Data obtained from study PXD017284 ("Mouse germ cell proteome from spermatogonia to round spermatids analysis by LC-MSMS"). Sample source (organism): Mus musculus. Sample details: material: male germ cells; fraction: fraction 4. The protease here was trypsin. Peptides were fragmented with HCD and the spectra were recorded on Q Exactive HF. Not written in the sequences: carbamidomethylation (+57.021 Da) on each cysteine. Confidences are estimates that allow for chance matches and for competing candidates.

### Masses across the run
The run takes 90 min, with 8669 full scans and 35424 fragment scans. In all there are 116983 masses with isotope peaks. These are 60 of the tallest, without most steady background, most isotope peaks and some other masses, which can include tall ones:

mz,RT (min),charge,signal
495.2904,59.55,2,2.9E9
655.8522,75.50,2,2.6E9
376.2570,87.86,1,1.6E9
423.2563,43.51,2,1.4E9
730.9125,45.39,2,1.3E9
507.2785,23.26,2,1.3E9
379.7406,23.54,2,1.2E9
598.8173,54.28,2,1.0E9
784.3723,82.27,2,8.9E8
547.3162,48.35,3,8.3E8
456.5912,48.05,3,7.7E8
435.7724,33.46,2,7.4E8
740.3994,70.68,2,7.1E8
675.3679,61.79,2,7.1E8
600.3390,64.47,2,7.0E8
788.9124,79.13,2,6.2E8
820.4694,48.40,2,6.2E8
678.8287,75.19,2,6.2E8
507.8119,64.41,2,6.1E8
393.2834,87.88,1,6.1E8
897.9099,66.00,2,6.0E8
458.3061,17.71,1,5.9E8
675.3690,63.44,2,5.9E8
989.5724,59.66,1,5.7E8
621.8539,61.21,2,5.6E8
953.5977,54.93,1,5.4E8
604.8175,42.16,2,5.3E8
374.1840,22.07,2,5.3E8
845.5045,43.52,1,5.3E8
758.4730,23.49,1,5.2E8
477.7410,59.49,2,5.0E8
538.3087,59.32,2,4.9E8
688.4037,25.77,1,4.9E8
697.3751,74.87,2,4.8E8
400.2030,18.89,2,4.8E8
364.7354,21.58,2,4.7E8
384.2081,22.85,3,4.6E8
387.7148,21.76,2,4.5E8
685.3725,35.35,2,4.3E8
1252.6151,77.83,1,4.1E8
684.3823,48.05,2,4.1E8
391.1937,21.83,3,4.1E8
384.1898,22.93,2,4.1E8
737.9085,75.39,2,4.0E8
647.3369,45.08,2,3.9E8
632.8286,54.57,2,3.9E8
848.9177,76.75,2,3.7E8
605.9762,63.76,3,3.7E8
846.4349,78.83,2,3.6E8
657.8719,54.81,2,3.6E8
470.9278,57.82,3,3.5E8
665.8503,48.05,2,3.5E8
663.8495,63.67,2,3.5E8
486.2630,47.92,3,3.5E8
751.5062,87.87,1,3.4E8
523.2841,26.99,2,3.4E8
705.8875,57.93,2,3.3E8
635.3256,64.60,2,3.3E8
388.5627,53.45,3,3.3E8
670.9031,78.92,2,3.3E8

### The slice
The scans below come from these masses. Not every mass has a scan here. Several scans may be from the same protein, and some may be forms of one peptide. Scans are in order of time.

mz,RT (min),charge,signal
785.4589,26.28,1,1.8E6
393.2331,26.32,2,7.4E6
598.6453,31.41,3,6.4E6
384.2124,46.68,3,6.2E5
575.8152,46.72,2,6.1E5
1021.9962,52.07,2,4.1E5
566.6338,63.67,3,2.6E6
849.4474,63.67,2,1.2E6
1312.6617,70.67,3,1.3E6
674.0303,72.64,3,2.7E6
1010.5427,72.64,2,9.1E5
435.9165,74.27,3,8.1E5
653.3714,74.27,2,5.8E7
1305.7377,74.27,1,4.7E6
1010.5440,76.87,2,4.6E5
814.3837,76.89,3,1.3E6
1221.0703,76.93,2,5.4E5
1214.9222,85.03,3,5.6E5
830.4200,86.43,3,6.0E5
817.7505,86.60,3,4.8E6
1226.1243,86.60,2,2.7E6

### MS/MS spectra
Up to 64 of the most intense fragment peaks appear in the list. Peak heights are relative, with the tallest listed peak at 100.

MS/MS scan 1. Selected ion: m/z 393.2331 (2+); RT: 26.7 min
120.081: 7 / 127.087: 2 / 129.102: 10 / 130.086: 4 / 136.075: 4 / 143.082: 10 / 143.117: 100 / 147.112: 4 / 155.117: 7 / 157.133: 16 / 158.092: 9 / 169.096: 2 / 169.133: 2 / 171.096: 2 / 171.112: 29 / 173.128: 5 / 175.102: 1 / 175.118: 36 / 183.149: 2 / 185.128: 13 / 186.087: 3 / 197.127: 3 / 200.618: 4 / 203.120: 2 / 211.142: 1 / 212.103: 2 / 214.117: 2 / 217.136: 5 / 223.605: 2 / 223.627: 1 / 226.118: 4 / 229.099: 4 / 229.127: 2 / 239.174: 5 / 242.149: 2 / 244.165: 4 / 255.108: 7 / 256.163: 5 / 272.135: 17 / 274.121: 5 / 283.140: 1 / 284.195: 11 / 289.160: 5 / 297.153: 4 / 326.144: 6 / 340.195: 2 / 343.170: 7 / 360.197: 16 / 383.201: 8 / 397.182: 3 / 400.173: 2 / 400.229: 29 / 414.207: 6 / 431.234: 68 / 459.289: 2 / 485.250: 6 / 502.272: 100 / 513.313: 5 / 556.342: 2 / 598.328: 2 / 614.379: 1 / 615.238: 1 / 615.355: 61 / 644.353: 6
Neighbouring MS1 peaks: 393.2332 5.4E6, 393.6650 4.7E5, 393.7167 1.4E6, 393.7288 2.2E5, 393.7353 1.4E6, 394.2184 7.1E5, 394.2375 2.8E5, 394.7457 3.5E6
Candidate: GILAAANR [0.99]
Source protein: Uridine 5'-monophosphate synthase (Umps, P13439)
Labelled peaks:
- 175.118: y1 +R
- 289.160: y2 +N
- 360.197: y3 +A
- 431.234: y4 +A
- 502.272: y5 +A
- 615.355: y6 +L
- 171.112: b2 +GI
- 284.195: b3 +L
- 158.092: y1-17
- 272.135: y2-17
- 343.170: y3-17
- 414.207: y4-17
- 598.328: y6-17
- 143.117: a2
- 143.082: int AA
- 157.133: int LA-28
- 185.128: int LA
- 186.087: int AN
- 214.117: int AAA
- 256.163: int LAA

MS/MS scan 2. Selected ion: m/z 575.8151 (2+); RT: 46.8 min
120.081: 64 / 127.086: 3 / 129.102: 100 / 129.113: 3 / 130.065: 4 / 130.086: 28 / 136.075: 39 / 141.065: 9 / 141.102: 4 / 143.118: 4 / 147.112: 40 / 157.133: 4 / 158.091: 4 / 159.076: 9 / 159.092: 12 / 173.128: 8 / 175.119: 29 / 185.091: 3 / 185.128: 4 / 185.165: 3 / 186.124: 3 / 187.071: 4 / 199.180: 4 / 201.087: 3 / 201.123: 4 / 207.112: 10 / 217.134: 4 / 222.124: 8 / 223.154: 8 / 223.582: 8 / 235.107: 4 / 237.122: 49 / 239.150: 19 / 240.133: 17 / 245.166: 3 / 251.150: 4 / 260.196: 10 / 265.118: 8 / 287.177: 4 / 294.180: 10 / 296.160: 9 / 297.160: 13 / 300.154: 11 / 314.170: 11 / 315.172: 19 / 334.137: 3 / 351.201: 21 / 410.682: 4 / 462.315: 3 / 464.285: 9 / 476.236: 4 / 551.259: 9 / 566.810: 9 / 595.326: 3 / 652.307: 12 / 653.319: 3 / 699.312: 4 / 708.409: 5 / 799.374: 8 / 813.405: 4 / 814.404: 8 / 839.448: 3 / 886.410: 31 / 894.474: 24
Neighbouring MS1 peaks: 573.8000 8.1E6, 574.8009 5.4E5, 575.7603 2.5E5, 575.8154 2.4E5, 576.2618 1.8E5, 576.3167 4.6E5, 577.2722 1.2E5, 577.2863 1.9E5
Candidate: QKGELMIGFK [0.99]
Source protein: Testis-expressed protein 9 (Tex9, Q9D845)
Labelled peaks:
- 147.112: y1 +K
- 294.180: y2 +F
- 351.201: y3 +G
- 464.285: y4 +I
- 595.326: y5 +M
- 708.409: y6 +L
- 894.474: y8 +GE
- 129.102: y1-18
- 130.086: y1-17
- 239.150: b2-18
- 240.133: b2-17
- 839.448: b8-18
- 566.810: parent-18^2+
- 300.154: int GEL
- 120.081: immonium F

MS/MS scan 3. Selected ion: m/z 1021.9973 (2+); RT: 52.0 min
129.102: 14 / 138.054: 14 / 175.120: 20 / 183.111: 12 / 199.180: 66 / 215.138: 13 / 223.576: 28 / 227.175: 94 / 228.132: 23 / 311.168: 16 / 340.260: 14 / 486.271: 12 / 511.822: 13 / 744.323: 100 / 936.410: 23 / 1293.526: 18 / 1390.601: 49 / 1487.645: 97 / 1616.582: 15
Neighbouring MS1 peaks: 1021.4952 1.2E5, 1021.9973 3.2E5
Candidate: IILTNPPGQGDYHGCPFR with an M+1 precursor [0.90]
Source protein: DNA primase large subunit (Prim2, P33610)
Labelled peaks:
- 175.120: y1 +R
- 936.410: y7
- 1293.526: y11
- 1390.601: y12 +P
- 1487.645: y13 +P
- 744.323: y13^2+
- 227.175: b2 +II
- 340.260: b3 +L
- 199.180: a2
- 215.138: int LT

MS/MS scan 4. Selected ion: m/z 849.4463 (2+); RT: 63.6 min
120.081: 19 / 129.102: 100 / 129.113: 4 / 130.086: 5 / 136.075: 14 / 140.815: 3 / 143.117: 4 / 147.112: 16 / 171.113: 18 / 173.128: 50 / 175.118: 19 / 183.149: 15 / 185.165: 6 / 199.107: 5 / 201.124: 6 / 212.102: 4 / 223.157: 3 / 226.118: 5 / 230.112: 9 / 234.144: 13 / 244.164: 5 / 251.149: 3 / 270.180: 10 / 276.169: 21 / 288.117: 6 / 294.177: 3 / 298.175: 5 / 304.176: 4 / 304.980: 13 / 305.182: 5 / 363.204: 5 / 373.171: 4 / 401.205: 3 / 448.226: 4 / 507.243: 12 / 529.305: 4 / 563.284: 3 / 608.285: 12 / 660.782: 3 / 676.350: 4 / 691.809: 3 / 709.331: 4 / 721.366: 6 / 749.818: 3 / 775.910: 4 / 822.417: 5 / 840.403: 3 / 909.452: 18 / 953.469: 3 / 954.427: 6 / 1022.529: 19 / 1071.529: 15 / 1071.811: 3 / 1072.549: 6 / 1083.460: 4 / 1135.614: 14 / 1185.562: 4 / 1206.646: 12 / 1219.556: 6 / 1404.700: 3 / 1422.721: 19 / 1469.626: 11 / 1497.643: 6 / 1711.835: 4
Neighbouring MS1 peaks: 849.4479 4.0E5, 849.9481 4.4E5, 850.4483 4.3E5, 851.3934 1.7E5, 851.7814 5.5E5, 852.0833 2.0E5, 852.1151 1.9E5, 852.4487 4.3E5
Candidate: FKSEALLSTLTSDASK [0.99]
Source protein: Inhibitor of growth protein 3 (Ing3, Q8VEK6)
Labelled peaks:
- 147.112: y1 +K
- 234.144: y2 +S
- 305.182: y3 +A
- 507.243: y5 +SD
- 608.285: y6 +T
- 721.366: y7 +L
- 822.417: y8 +T
- 909.452: y9 +S
- 1022.529: y10 +L
- 1135.614: y11 +L
- 1206.646: y12 +A
- 1422.721: y14 +SE
- 775.910: y15^2+ +K
- 276.169: b2 +FK
- 363.204: b3 +S
- 563.284: b5 +EA
- 676.350: b6 +L
- 129.102: y1-18
- 130.086: y1-17
- 1404.700: y14-18
- 288.117: int SEA
- 120.081: immonium F

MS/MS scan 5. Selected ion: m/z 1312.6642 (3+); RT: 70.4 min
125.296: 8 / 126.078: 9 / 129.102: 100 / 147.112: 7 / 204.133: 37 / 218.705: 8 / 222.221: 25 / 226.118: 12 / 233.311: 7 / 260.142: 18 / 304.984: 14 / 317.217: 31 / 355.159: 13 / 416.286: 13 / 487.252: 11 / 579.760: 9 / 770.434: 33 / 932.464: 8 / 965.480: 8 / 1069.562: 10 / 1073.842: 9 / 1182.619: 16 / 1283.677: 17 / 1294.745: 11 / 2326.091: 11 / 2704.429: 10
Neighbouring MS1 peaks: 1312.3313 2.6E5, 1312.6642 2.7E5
Candidate: VSMKPEFLHLTPGVQLETGGDHLGQQYNSPQEVIGK with an M+2 precursor [0.60]
Source protein: Uridine 5'-monophosphate synthase (Umps, P13439), if the peptide is right
Labelled peaks:
- 147.112: y1 +K
- 204.133: y2 +G
- 317.217: y3 +I
- 416.286: y4 +V
- 770.434: y7 +PQE
- 1182.619: b10
- 1283.677: b11 +T
- 129.102: y1-18
- 355.159: int PQE
- 487.252: int PEFL

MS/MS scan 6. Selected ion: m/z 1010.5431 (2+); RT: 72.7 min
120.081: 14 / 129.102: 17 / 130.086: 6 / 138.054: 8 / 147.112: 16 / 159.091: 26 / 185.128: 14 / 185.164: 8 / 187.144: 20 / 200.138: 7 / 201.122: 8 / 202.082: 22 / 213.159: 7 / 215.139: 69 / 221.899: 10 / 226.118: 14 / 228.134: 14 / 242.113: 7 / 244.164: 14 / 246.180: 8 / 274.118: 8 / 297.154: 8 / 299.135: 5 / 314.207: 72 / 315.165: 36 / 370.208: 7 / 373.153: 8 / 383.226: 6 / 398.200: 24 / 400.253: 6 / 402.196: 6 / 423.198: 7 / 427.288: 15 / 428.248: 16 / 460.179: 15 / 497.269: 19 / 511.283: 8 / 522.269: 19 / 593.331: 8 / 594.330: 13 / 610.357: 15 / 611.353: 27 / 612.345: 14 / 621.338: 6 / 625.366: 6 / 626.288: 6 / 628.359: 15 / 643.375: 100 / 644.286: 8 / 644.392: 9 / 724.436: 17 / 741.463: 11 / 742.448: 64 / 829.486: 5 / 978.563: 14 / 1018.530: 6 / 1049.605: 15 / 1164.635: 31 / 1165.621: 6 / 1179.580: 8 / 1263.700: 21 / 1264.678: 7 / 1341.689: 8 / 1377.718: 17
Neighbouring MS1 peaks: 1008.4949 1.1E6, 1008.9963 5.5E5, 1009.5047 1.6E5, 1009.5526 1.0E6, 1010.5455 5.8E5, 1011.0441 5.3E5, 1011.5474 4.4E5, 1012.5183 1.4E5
Candidate: IASWADIVN(deam)AHVVPGSGVVK [0.99]
Source protein: Uridine 5'-monophosphate synthase (Umps, P13439)
Labelled peaks:
- 147.112: y1 +K
- 246.180: y2 +V
- 643.375: y7
- 742.448: y8 +V
- 978.563: y10 +HV
- 1049.605: y11 +A
- 1164.635: y12 +N(deam)
- 1263.700: y13 +V
- 185.128: b2 +IA
- 1179.580: b11
- 1377.718: b13 +VV
- 129.102: y1-18
- 130.086: y1-17
- 625.366: y7-18
- 724.436: y8-18
- 626.288: b6-18
- 244.164: a3
- 202.082: int GSG
- 242.113: int PGS
- 299.135: int PGSG
- 398.200: int PGSGV
- 423.198: int VN(deam)AH
- 460.179: int SWAD
- 497.269: int PGSGVV
- 159.091: immonium W

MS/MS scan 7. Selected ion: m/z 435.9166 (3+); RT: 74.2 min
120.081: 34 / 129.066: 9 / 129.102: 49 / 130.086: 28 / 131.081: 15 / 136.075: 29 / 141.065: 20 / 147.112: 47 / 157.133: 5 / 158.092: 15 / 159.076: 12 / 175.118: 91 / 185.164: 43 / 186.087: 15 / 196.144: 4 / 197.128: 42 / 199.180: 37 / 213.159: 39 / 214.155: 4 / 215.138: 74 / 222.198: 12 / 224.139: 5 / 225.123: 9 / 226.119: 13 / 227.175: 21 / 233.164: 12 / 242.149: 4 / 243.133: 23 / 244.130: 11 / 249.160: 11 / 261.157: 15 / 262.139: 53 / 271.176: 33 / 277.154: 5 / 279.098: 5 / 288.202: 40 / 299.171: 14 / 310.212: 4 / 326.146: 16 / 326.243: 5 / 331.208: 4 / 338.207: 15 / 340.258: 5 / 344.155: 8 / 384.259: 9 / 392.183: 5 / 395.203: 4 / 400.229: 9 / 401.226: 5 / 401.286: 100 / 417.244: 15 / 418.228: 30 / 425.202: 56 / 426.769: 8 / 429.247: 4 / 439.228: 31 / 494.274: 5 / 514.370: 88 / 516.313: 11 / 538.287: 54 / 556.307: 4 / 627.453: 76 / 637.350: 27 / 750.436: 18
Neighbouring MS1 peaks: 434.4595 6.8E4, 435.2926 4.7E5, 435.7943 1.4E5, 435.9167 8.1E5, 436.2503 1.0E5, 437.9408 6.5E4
Candidate: GTGGALVLVLYDK [0.99]
Source protein: ADP/ATP translocase 4 (Slc25a31, Q3V132)
Labelled peaks:
- 147.112: y1 +K
- 262.139: y2 +D
- 425.202: y3 +Y
- 538.287: y4 +L
- 637.350: y5 +V
- 750.436: y6 +L
- 159.076: b2 +GT
- 344.155: b5 +GGA
- 556.307: b7 +LV
- 129.102: y1-18
- 130.086: y1-17
- 244.130: y2-18
- 141.065: b2-18
- 326.146: b5-18
- 439.228: b6-18
- 131.081: a2
- 186.087: int GGA
- 242.149: int GAL
- 299.171: int GGAL
- 326.243: int LVL
- 392.183: int LYD
- 136.075: immonium Y

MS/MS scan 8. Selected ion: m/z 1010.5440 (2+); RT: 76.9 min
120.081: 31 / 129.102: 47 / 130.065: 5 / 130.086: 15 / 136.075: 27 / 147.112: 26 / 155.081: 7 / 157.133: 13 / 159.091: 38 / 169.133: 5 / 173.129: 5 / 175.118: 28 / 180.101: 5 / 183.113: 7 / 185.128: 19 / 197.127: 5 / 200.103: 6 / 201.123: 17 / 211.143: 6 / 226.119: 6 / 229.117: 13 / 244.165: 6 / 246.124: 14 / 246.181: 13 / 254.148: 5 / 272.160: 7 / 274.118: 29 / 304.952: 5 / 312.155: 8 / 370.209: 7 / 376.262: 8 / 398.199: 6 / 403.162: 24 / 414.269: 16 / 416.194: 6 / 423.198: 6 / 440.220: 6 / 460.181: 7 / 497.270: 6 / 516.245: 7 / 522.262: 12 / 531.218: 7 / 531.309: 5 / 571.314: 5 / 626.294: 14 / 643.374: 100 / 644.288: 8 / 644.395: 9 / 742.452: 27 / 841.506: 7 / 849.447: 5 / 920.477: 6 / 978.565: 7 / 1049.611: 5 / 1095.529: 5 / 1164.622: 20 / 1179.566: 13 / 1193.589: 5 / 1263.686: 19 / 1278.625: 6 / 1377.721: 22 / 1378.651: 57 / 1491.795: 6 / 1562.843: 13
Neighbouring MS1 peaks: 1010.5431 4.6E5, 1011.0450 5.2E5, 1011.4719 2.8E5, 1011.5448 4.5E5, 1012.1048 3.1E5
Same precursor as scan 6, but 4 min later. Recurring here: scan 6's y1, y2, y7, y8, y10, y11, y12 and y13.
Candidate: IASWADIVN(deam)AHVVPGSGVVK [0.99]
Source protein: Uridine 5'-monophosphate synthase (Umps, P13439)
Labelled peaks:
- 147.112: y1 +K
- 246.181: y2 +V
- 643.374: y7
- 742.452: y8 +V
- 841.506: y9 +V
- 978.565: y10 +H
- 1049.611: y11 +A
- 1164.622: y12 +N(deam)
- 1263.686: y13 +V
- 1491.795: y15 +DI
- 1562.843: y16 +A
- 185.128: b2 +IA
- 272.160: b3 +S
- 644.288: b6 +WAD
- 1179.566: b11
- 1278.625: b12 +V
- 1377.721: b13 +V
- 129.102: y1-18
- 130.086: y1-17
- 254.148: b3-18
- 440.220: b4-18
- 626.294: b6-18
- 157.133: a2
- 244.165: a3
- 155.081: int PG
- 169.133: int VP-28
- 197.127: int VP
- 201.123: int DI-28
- 229.117: int DI
- 246.124: int SW-28
- 274.118: int SW
- 398.199: int PGSGV
- 423.198: int VN(deam)AH
- 460.181: int SWAD
- 497.270: int PGSGVV
- 159.091: immonium W

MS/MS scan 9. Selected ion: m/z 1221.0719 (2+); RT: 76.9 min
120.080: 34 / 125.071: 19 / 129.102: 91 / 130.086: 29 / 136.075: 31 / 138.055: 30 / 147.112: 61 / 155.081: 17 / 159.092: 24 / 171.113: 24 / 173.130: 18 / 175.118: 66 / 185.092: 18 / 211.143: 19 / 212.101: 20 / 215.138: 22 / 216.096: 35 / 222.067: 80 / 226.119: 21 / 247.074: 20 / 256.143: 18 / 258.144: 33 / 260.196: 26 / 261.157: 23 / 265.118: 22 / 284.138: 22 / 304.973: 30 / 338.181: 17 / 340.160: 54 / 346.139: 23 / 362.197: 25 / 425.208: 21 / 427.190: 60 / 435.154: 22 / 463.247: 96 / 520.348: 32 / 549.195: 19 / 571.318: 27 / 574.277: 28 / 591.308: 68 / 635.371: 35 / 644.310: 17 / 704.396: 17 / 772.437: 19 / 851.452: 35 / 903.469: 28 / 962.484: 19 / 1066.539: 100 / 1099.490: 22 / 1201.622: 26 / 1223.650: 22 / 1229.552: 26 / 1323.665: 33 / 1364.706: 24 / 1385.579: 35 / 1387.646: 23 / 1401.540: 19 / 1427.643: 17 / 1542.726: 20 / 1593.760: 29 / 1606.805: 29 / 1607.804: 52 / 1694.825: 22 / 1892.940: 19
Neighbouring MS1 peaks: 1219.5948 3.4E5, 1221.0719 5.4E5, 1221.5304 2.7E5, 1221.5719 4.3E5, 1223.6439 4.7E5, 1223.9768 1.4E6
Candidate: STMDNPTTTQYANLMHN(deam)FILK [0.99]
Source protein: Dynein light chain roadblock-type 1 (Dynlrb1, P62627)
Labelled peaks:
- 147.112: y1 +K
- 260.196: y2 +L
- 520.348: y4 +FI
- 635.371: y5 +N(deam)
- 772.437: y6 +H
- 903.469: y7 +M
- 1201.622: y10 +ANL
- 1364.706: y11 +Y
- 1694.825: y14 +TTQ
- 1892.940: y16 +PT
- 435.154: b4
- 549.195: b5 +N
- 129.102: y1-18
- 130.086: y1-17
- 120.080: immonium F
- 136.075: immonium Y

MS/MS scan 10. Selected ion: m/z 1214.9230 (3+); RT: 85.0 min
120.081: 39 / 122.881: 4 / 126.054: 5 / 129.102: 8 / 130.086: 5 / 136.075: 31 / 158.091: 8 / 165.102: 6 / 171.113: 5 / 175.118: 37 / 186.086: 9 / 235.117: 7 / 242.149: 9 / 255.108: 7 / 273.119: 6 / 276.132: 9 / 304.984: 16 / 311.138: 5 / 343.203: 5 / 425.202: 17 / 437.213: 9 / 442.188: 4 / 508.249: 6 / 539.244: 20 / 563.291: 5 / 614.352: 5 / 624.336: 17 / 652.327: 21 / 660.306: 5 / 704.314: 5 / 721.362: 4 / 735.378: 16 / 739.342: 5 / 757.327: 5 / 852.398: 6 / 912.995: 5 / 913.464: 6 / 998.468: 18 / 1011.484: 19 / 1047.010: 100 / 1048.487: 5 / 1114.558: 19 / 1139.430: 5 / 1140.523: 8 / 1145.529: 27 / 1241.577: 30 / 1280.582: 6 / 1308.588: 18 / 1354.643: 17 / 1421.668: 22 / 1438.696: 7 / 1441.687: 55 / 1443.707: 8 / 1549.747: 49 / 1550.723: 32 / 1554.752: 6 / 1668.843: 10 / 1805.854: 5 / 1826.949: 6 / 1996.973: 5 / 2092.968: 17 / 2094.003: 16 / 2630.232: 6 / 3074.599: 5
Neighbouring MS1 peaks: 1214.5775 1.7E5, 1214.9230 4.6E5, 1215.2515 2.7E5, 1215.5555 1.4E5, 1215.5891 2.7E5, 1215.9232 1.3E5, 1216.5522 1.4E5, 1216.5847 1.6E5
Candidate: NASYPHSLQFYLQPPTENISLTEFENLAFDR with an M+1 precursor [0.95]
Source protein: DNA primase large subunit (Prim2, P33610)
Labelled peaks:
- 175.118: y1 +R
- 437.213: y3 +FD
- 508.249: y4 +A
- 735.378: y6 +NL
- 1011.484: y8 +FE
- 1140.523: y9 +E
- 1241.577: y10 +T
- 1354.643: y11 +L
- 1441.687: y12 +S
- 721.362: y12^2+
- 1554.752: y13 +I
- 1668.843: y14 +N
- 1047.010: y18^2+
- 186.086: b2 +NA
- 273.119: b3 +S
- 757.327: b7
- 998.468: b9 +LQ
- 1145.529: b10 +F
- 1308.588: b11 +Y
- 1421.668: b12 +L
- 1549.747: b13 +Q
- 255.108: b3-18
- 852.398: b8-18
- 158.091: a2
- 235.117: int PH
- 242.149: int LQ
- 276.132: int QF
- 311.138: int FY
- 425.202: int PPTE
- 539.244: int PPTEN
- 563.291: int PHSLQ
- 652.327: int PPTENI
- 120.081: immonium F
- 136.075: immonium Y

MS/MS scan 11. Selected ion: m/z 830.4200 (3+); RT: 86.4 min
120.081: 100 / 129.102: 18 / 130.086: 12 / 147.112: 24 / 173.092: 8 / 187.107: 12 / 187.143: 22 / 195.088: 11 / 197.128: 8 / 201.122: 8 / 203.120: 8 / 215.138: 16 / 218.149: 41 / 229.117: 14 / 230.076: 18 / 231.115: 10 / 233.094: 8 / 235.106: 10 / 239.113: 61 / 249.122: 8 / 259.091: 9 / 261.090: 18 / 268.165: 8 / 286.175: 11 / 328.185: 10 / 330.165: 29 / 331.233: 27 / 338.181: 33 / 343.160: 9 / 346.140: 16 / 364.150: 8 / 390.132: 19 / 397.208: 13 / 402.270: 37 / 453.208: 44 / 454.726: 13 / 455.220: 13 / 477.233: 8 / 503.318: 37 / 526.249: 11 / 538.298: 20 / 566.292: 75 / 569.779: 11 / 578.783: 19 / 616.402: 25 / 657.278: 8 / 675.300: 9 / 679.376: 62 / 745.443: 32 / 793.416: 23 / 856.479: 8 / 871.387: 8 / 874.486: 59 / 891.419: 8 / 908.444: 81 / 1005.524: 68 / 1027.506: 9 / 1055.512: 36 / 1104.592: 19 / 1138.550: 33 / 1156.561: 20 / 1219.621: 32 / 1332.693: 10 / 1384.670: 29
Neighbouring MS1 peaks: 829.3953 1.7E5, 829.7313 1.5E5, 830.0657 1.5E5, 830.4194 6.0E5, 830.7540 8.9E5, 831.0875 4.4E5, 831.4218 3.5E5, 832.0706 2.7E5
Candidate: THVDILNDFTLDVMEELTALAK with an M+1 precursor [0.99]
Source protein: Uridine 5'-monophosphate synthase (Umps, P13439)
Labelled peaks:
- 147.112: y1 +K
- 218.149: y2 +A
- 331.233: y3 +L
- 402.270: y4 +A
- 503.318: y5 +T
- 616.402: y6 +L
- 745.443: y7 +E
- 874.486: y8 +E
- 1005.524: y9 +M
- 1104.592: y10 +V
- 1219.621: y11 +D
- 1332.693: y12 +L
- 239.113: b2 +TH
- 338.181: b3 +V
- 453.208: b4 +D
- 566.292: b5 +I
- 679.376: b6 +L
- 793.416: b7 +N
- 397.208: b7^2+
- 908.444: b8 +D
- 454.726: b8^2+
- 1055.512: b9 +F
- 1156.561: b10 +T
- 578.783: b10^2+
- 1384.670: b12 +LD
- 129.102: y1-18
- 130.086: y1-17
- 201.122: y2-17
- 856.479: y8-18
- 891.419: b8-17
- 1138.550: b10-18
- 569.779: b10-18^2+
- 538.298: a5
- 173.092: int TA
- 187.143: int TL-28
- 197.128: int TL-18
- 203.120: int VM-28
- 215.138: int TL
- 229.117: int DI
- 230.076: int ND
- 231.115: int VM
- 233.094: int ME-28
- 249.122: int FT
- 259.091: int EE
- 261.090: int ME
- 268.165: int LTA-18
- 286.175: int LTA
- 328.185: int VDI
- 330.165: int TLD
- 343.160: int LND
- 346.140: int DVM
- 364.150: int DFT
- 390.132: int MEE
- 477.233: int DFTL
- 120.081: immonium F

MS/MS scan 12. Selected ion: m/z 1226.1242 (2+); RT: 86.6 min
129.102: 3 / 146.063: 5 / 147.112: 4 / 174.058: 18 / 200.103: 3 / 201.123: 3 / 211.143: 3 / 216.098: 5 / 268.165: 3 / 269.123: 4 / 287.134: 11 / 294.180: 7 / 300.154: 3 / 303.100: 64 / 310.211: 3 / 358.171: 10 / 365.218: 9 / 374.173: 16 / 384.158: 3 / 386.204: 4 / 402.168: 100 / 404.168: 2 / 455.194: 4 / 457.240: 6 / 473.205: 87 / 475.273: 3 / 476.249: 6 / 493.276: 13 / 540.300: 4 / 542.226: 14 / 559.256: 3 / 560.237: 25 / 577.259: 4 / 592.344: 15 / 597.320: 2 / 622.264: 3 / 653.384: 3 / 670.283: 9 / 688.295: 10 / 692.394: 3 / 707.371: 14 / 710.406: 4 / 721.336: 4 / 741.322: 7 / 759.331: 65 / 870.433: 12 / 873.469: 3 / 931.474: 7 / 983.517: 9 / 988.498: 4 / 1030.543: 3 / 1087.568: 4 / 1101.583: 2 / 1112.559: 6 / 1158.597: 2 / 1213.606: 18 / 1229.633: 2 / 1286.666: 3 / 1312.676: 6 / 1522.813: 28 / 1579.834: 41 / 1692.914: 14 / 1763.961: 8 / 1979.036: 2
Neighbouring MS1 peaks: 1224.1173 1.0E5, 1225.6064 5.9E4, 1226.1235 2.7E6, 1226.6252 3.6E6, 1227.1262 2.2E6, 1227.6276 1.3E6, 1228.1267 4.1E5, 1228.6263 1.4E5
Candidate: (ac)-MEVASQALGPLVTELYDVQAFK [0.99]
Source protein: Uridine 5'-monophosphate synthase (Umps, P13439)
Labelled peaks:
- 147.112: y1 +K
- 294.180: y2 +F
- 365.218: y3 +A
- 493.276: y4 +Q
- 592.344: y5 +V
- 707.371: y6 +D
- 870.433: y7 +Y
- 983.517: y8 +L
- 1112.559: y9 +E
- 1213.606: y10 +T
- 1312.676: y11 +V
- 1522.813: y13 +PL
- 1579.834: y14 +G
- 1692.914: y15 +L
- 1763.961: y16 +A
- 1979.036: y18 +SQ
- 174.058: b1 +(ac)-M
- 303.100: b2 +E
- 402.168: b3 +V
- 473.205: b4 +A
- 560.237: b5 +S
- 688.295: b6 +Q
- 759.331: b7 +A
- 129.102: y1-18
- 476.249: y4-17
- 873.469: y16-18^2+
- 384.158: b3-18
- 455.194: b4-18
- 542.226: b5-18
- 670.283: b6-18
- 741.322: b7-18
- 146.063: a1
- 374.173: a3
- 200.103: int QA
- 201.123: int VT
- 211.143: int PL
- 216.098: int SQ
- 268.165: int LGP
- 269.123: int ASQ-18
- 287.134: int ASQ
- 300.154: int EVA
- 310.211: int PLV
- 358.171: int ASQA
- 386.204: int VASQ
- 540.300: int PLVTE
- 653.384: int PLVTEL

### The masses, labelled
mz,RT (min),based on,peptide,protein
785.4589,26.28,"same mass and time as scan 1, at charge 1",GILAAANR,Umps
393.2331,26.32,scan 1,GILAAANR,Umps
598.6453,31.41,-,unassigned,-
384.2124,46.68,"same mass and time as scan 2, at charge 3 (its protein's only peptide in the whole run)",QKGELMIGFK,Tex9 (rests on one peptide)
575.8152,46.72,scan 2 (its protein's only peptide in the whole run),QKGELMIGFK,Tex9 (rests on one peptide)
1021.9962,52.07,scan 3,IILTNPPGQGDYHGCPFR with an M+1 precursor,Prim2
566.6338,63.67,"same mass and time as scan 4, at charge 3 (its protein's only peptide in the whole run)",FKSEALLSTLTSDASK,Ing3 (rests on one peptide)
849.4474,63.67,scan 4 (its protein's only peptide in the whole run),FKSEALLSTLTSDASK,Ing3 (rests on one peptide)
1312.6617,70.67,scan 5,VSMKPEFLHLTPGVQLETGGDHLGQQYNSPQEVIGK with an M+2 precursor (uncertain),"Umps, if the peptide is right"
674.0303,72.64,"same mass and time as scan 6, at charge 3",IASWADIVN(deam)AHVVPGSGVVK,Umps
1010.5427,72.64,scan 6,IASWADIVN(deam)AHVVPGSGVVK,Umps
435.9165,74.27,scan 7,GTGGALVLVLYDK,Slc25a31
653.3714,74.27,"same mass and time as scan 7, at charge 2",GTGGALVLVLYDK,Slc25a31
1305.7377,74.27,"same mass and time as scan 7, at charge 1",GTGGALVLVLYDK,Slc25a31
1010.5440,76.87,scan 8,IASWADIVN(deam)AHVVPGSGVVK,Umps
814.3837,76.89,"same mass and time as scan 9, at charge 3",STMDNPTTTQYANLMHN(deam)FILK,Dynlrb1
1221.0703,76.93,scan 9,STMDNPTTTQYANLMHN(deam)FILK,Dynlrb1
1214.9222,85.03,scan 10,NASYPHSLQFYLQPPTENISLTEFENLAFDR with an M+1 precursor,Prim2
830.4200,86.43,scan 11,THVDILNDFTLDVMEELTALAK with an M+1 precursor,Umps
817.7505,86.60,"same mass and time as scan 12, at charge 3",(ac)-MEVASQALGPLVTELYDVQAFK,Umps
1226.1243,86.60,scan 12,(ac)-MEVASQALGPLVTELYDVQAFK,Umps

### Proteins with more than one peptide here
- Scans 1, 6, 8, 11 and 12: 4 peptides of Uridine 5'-monophosphate synthase (Umps, P13439). These scans cover residues 1-22, 282-303, 333-352 and 452-459 of its 481 residues. Scan 5 may belong here too.
- Scans 3 and 10: 2 peptides of DNA primase large subunit (Prim2, P33610). These scans cover residues 19-49 and 370-387 of its 505 residues.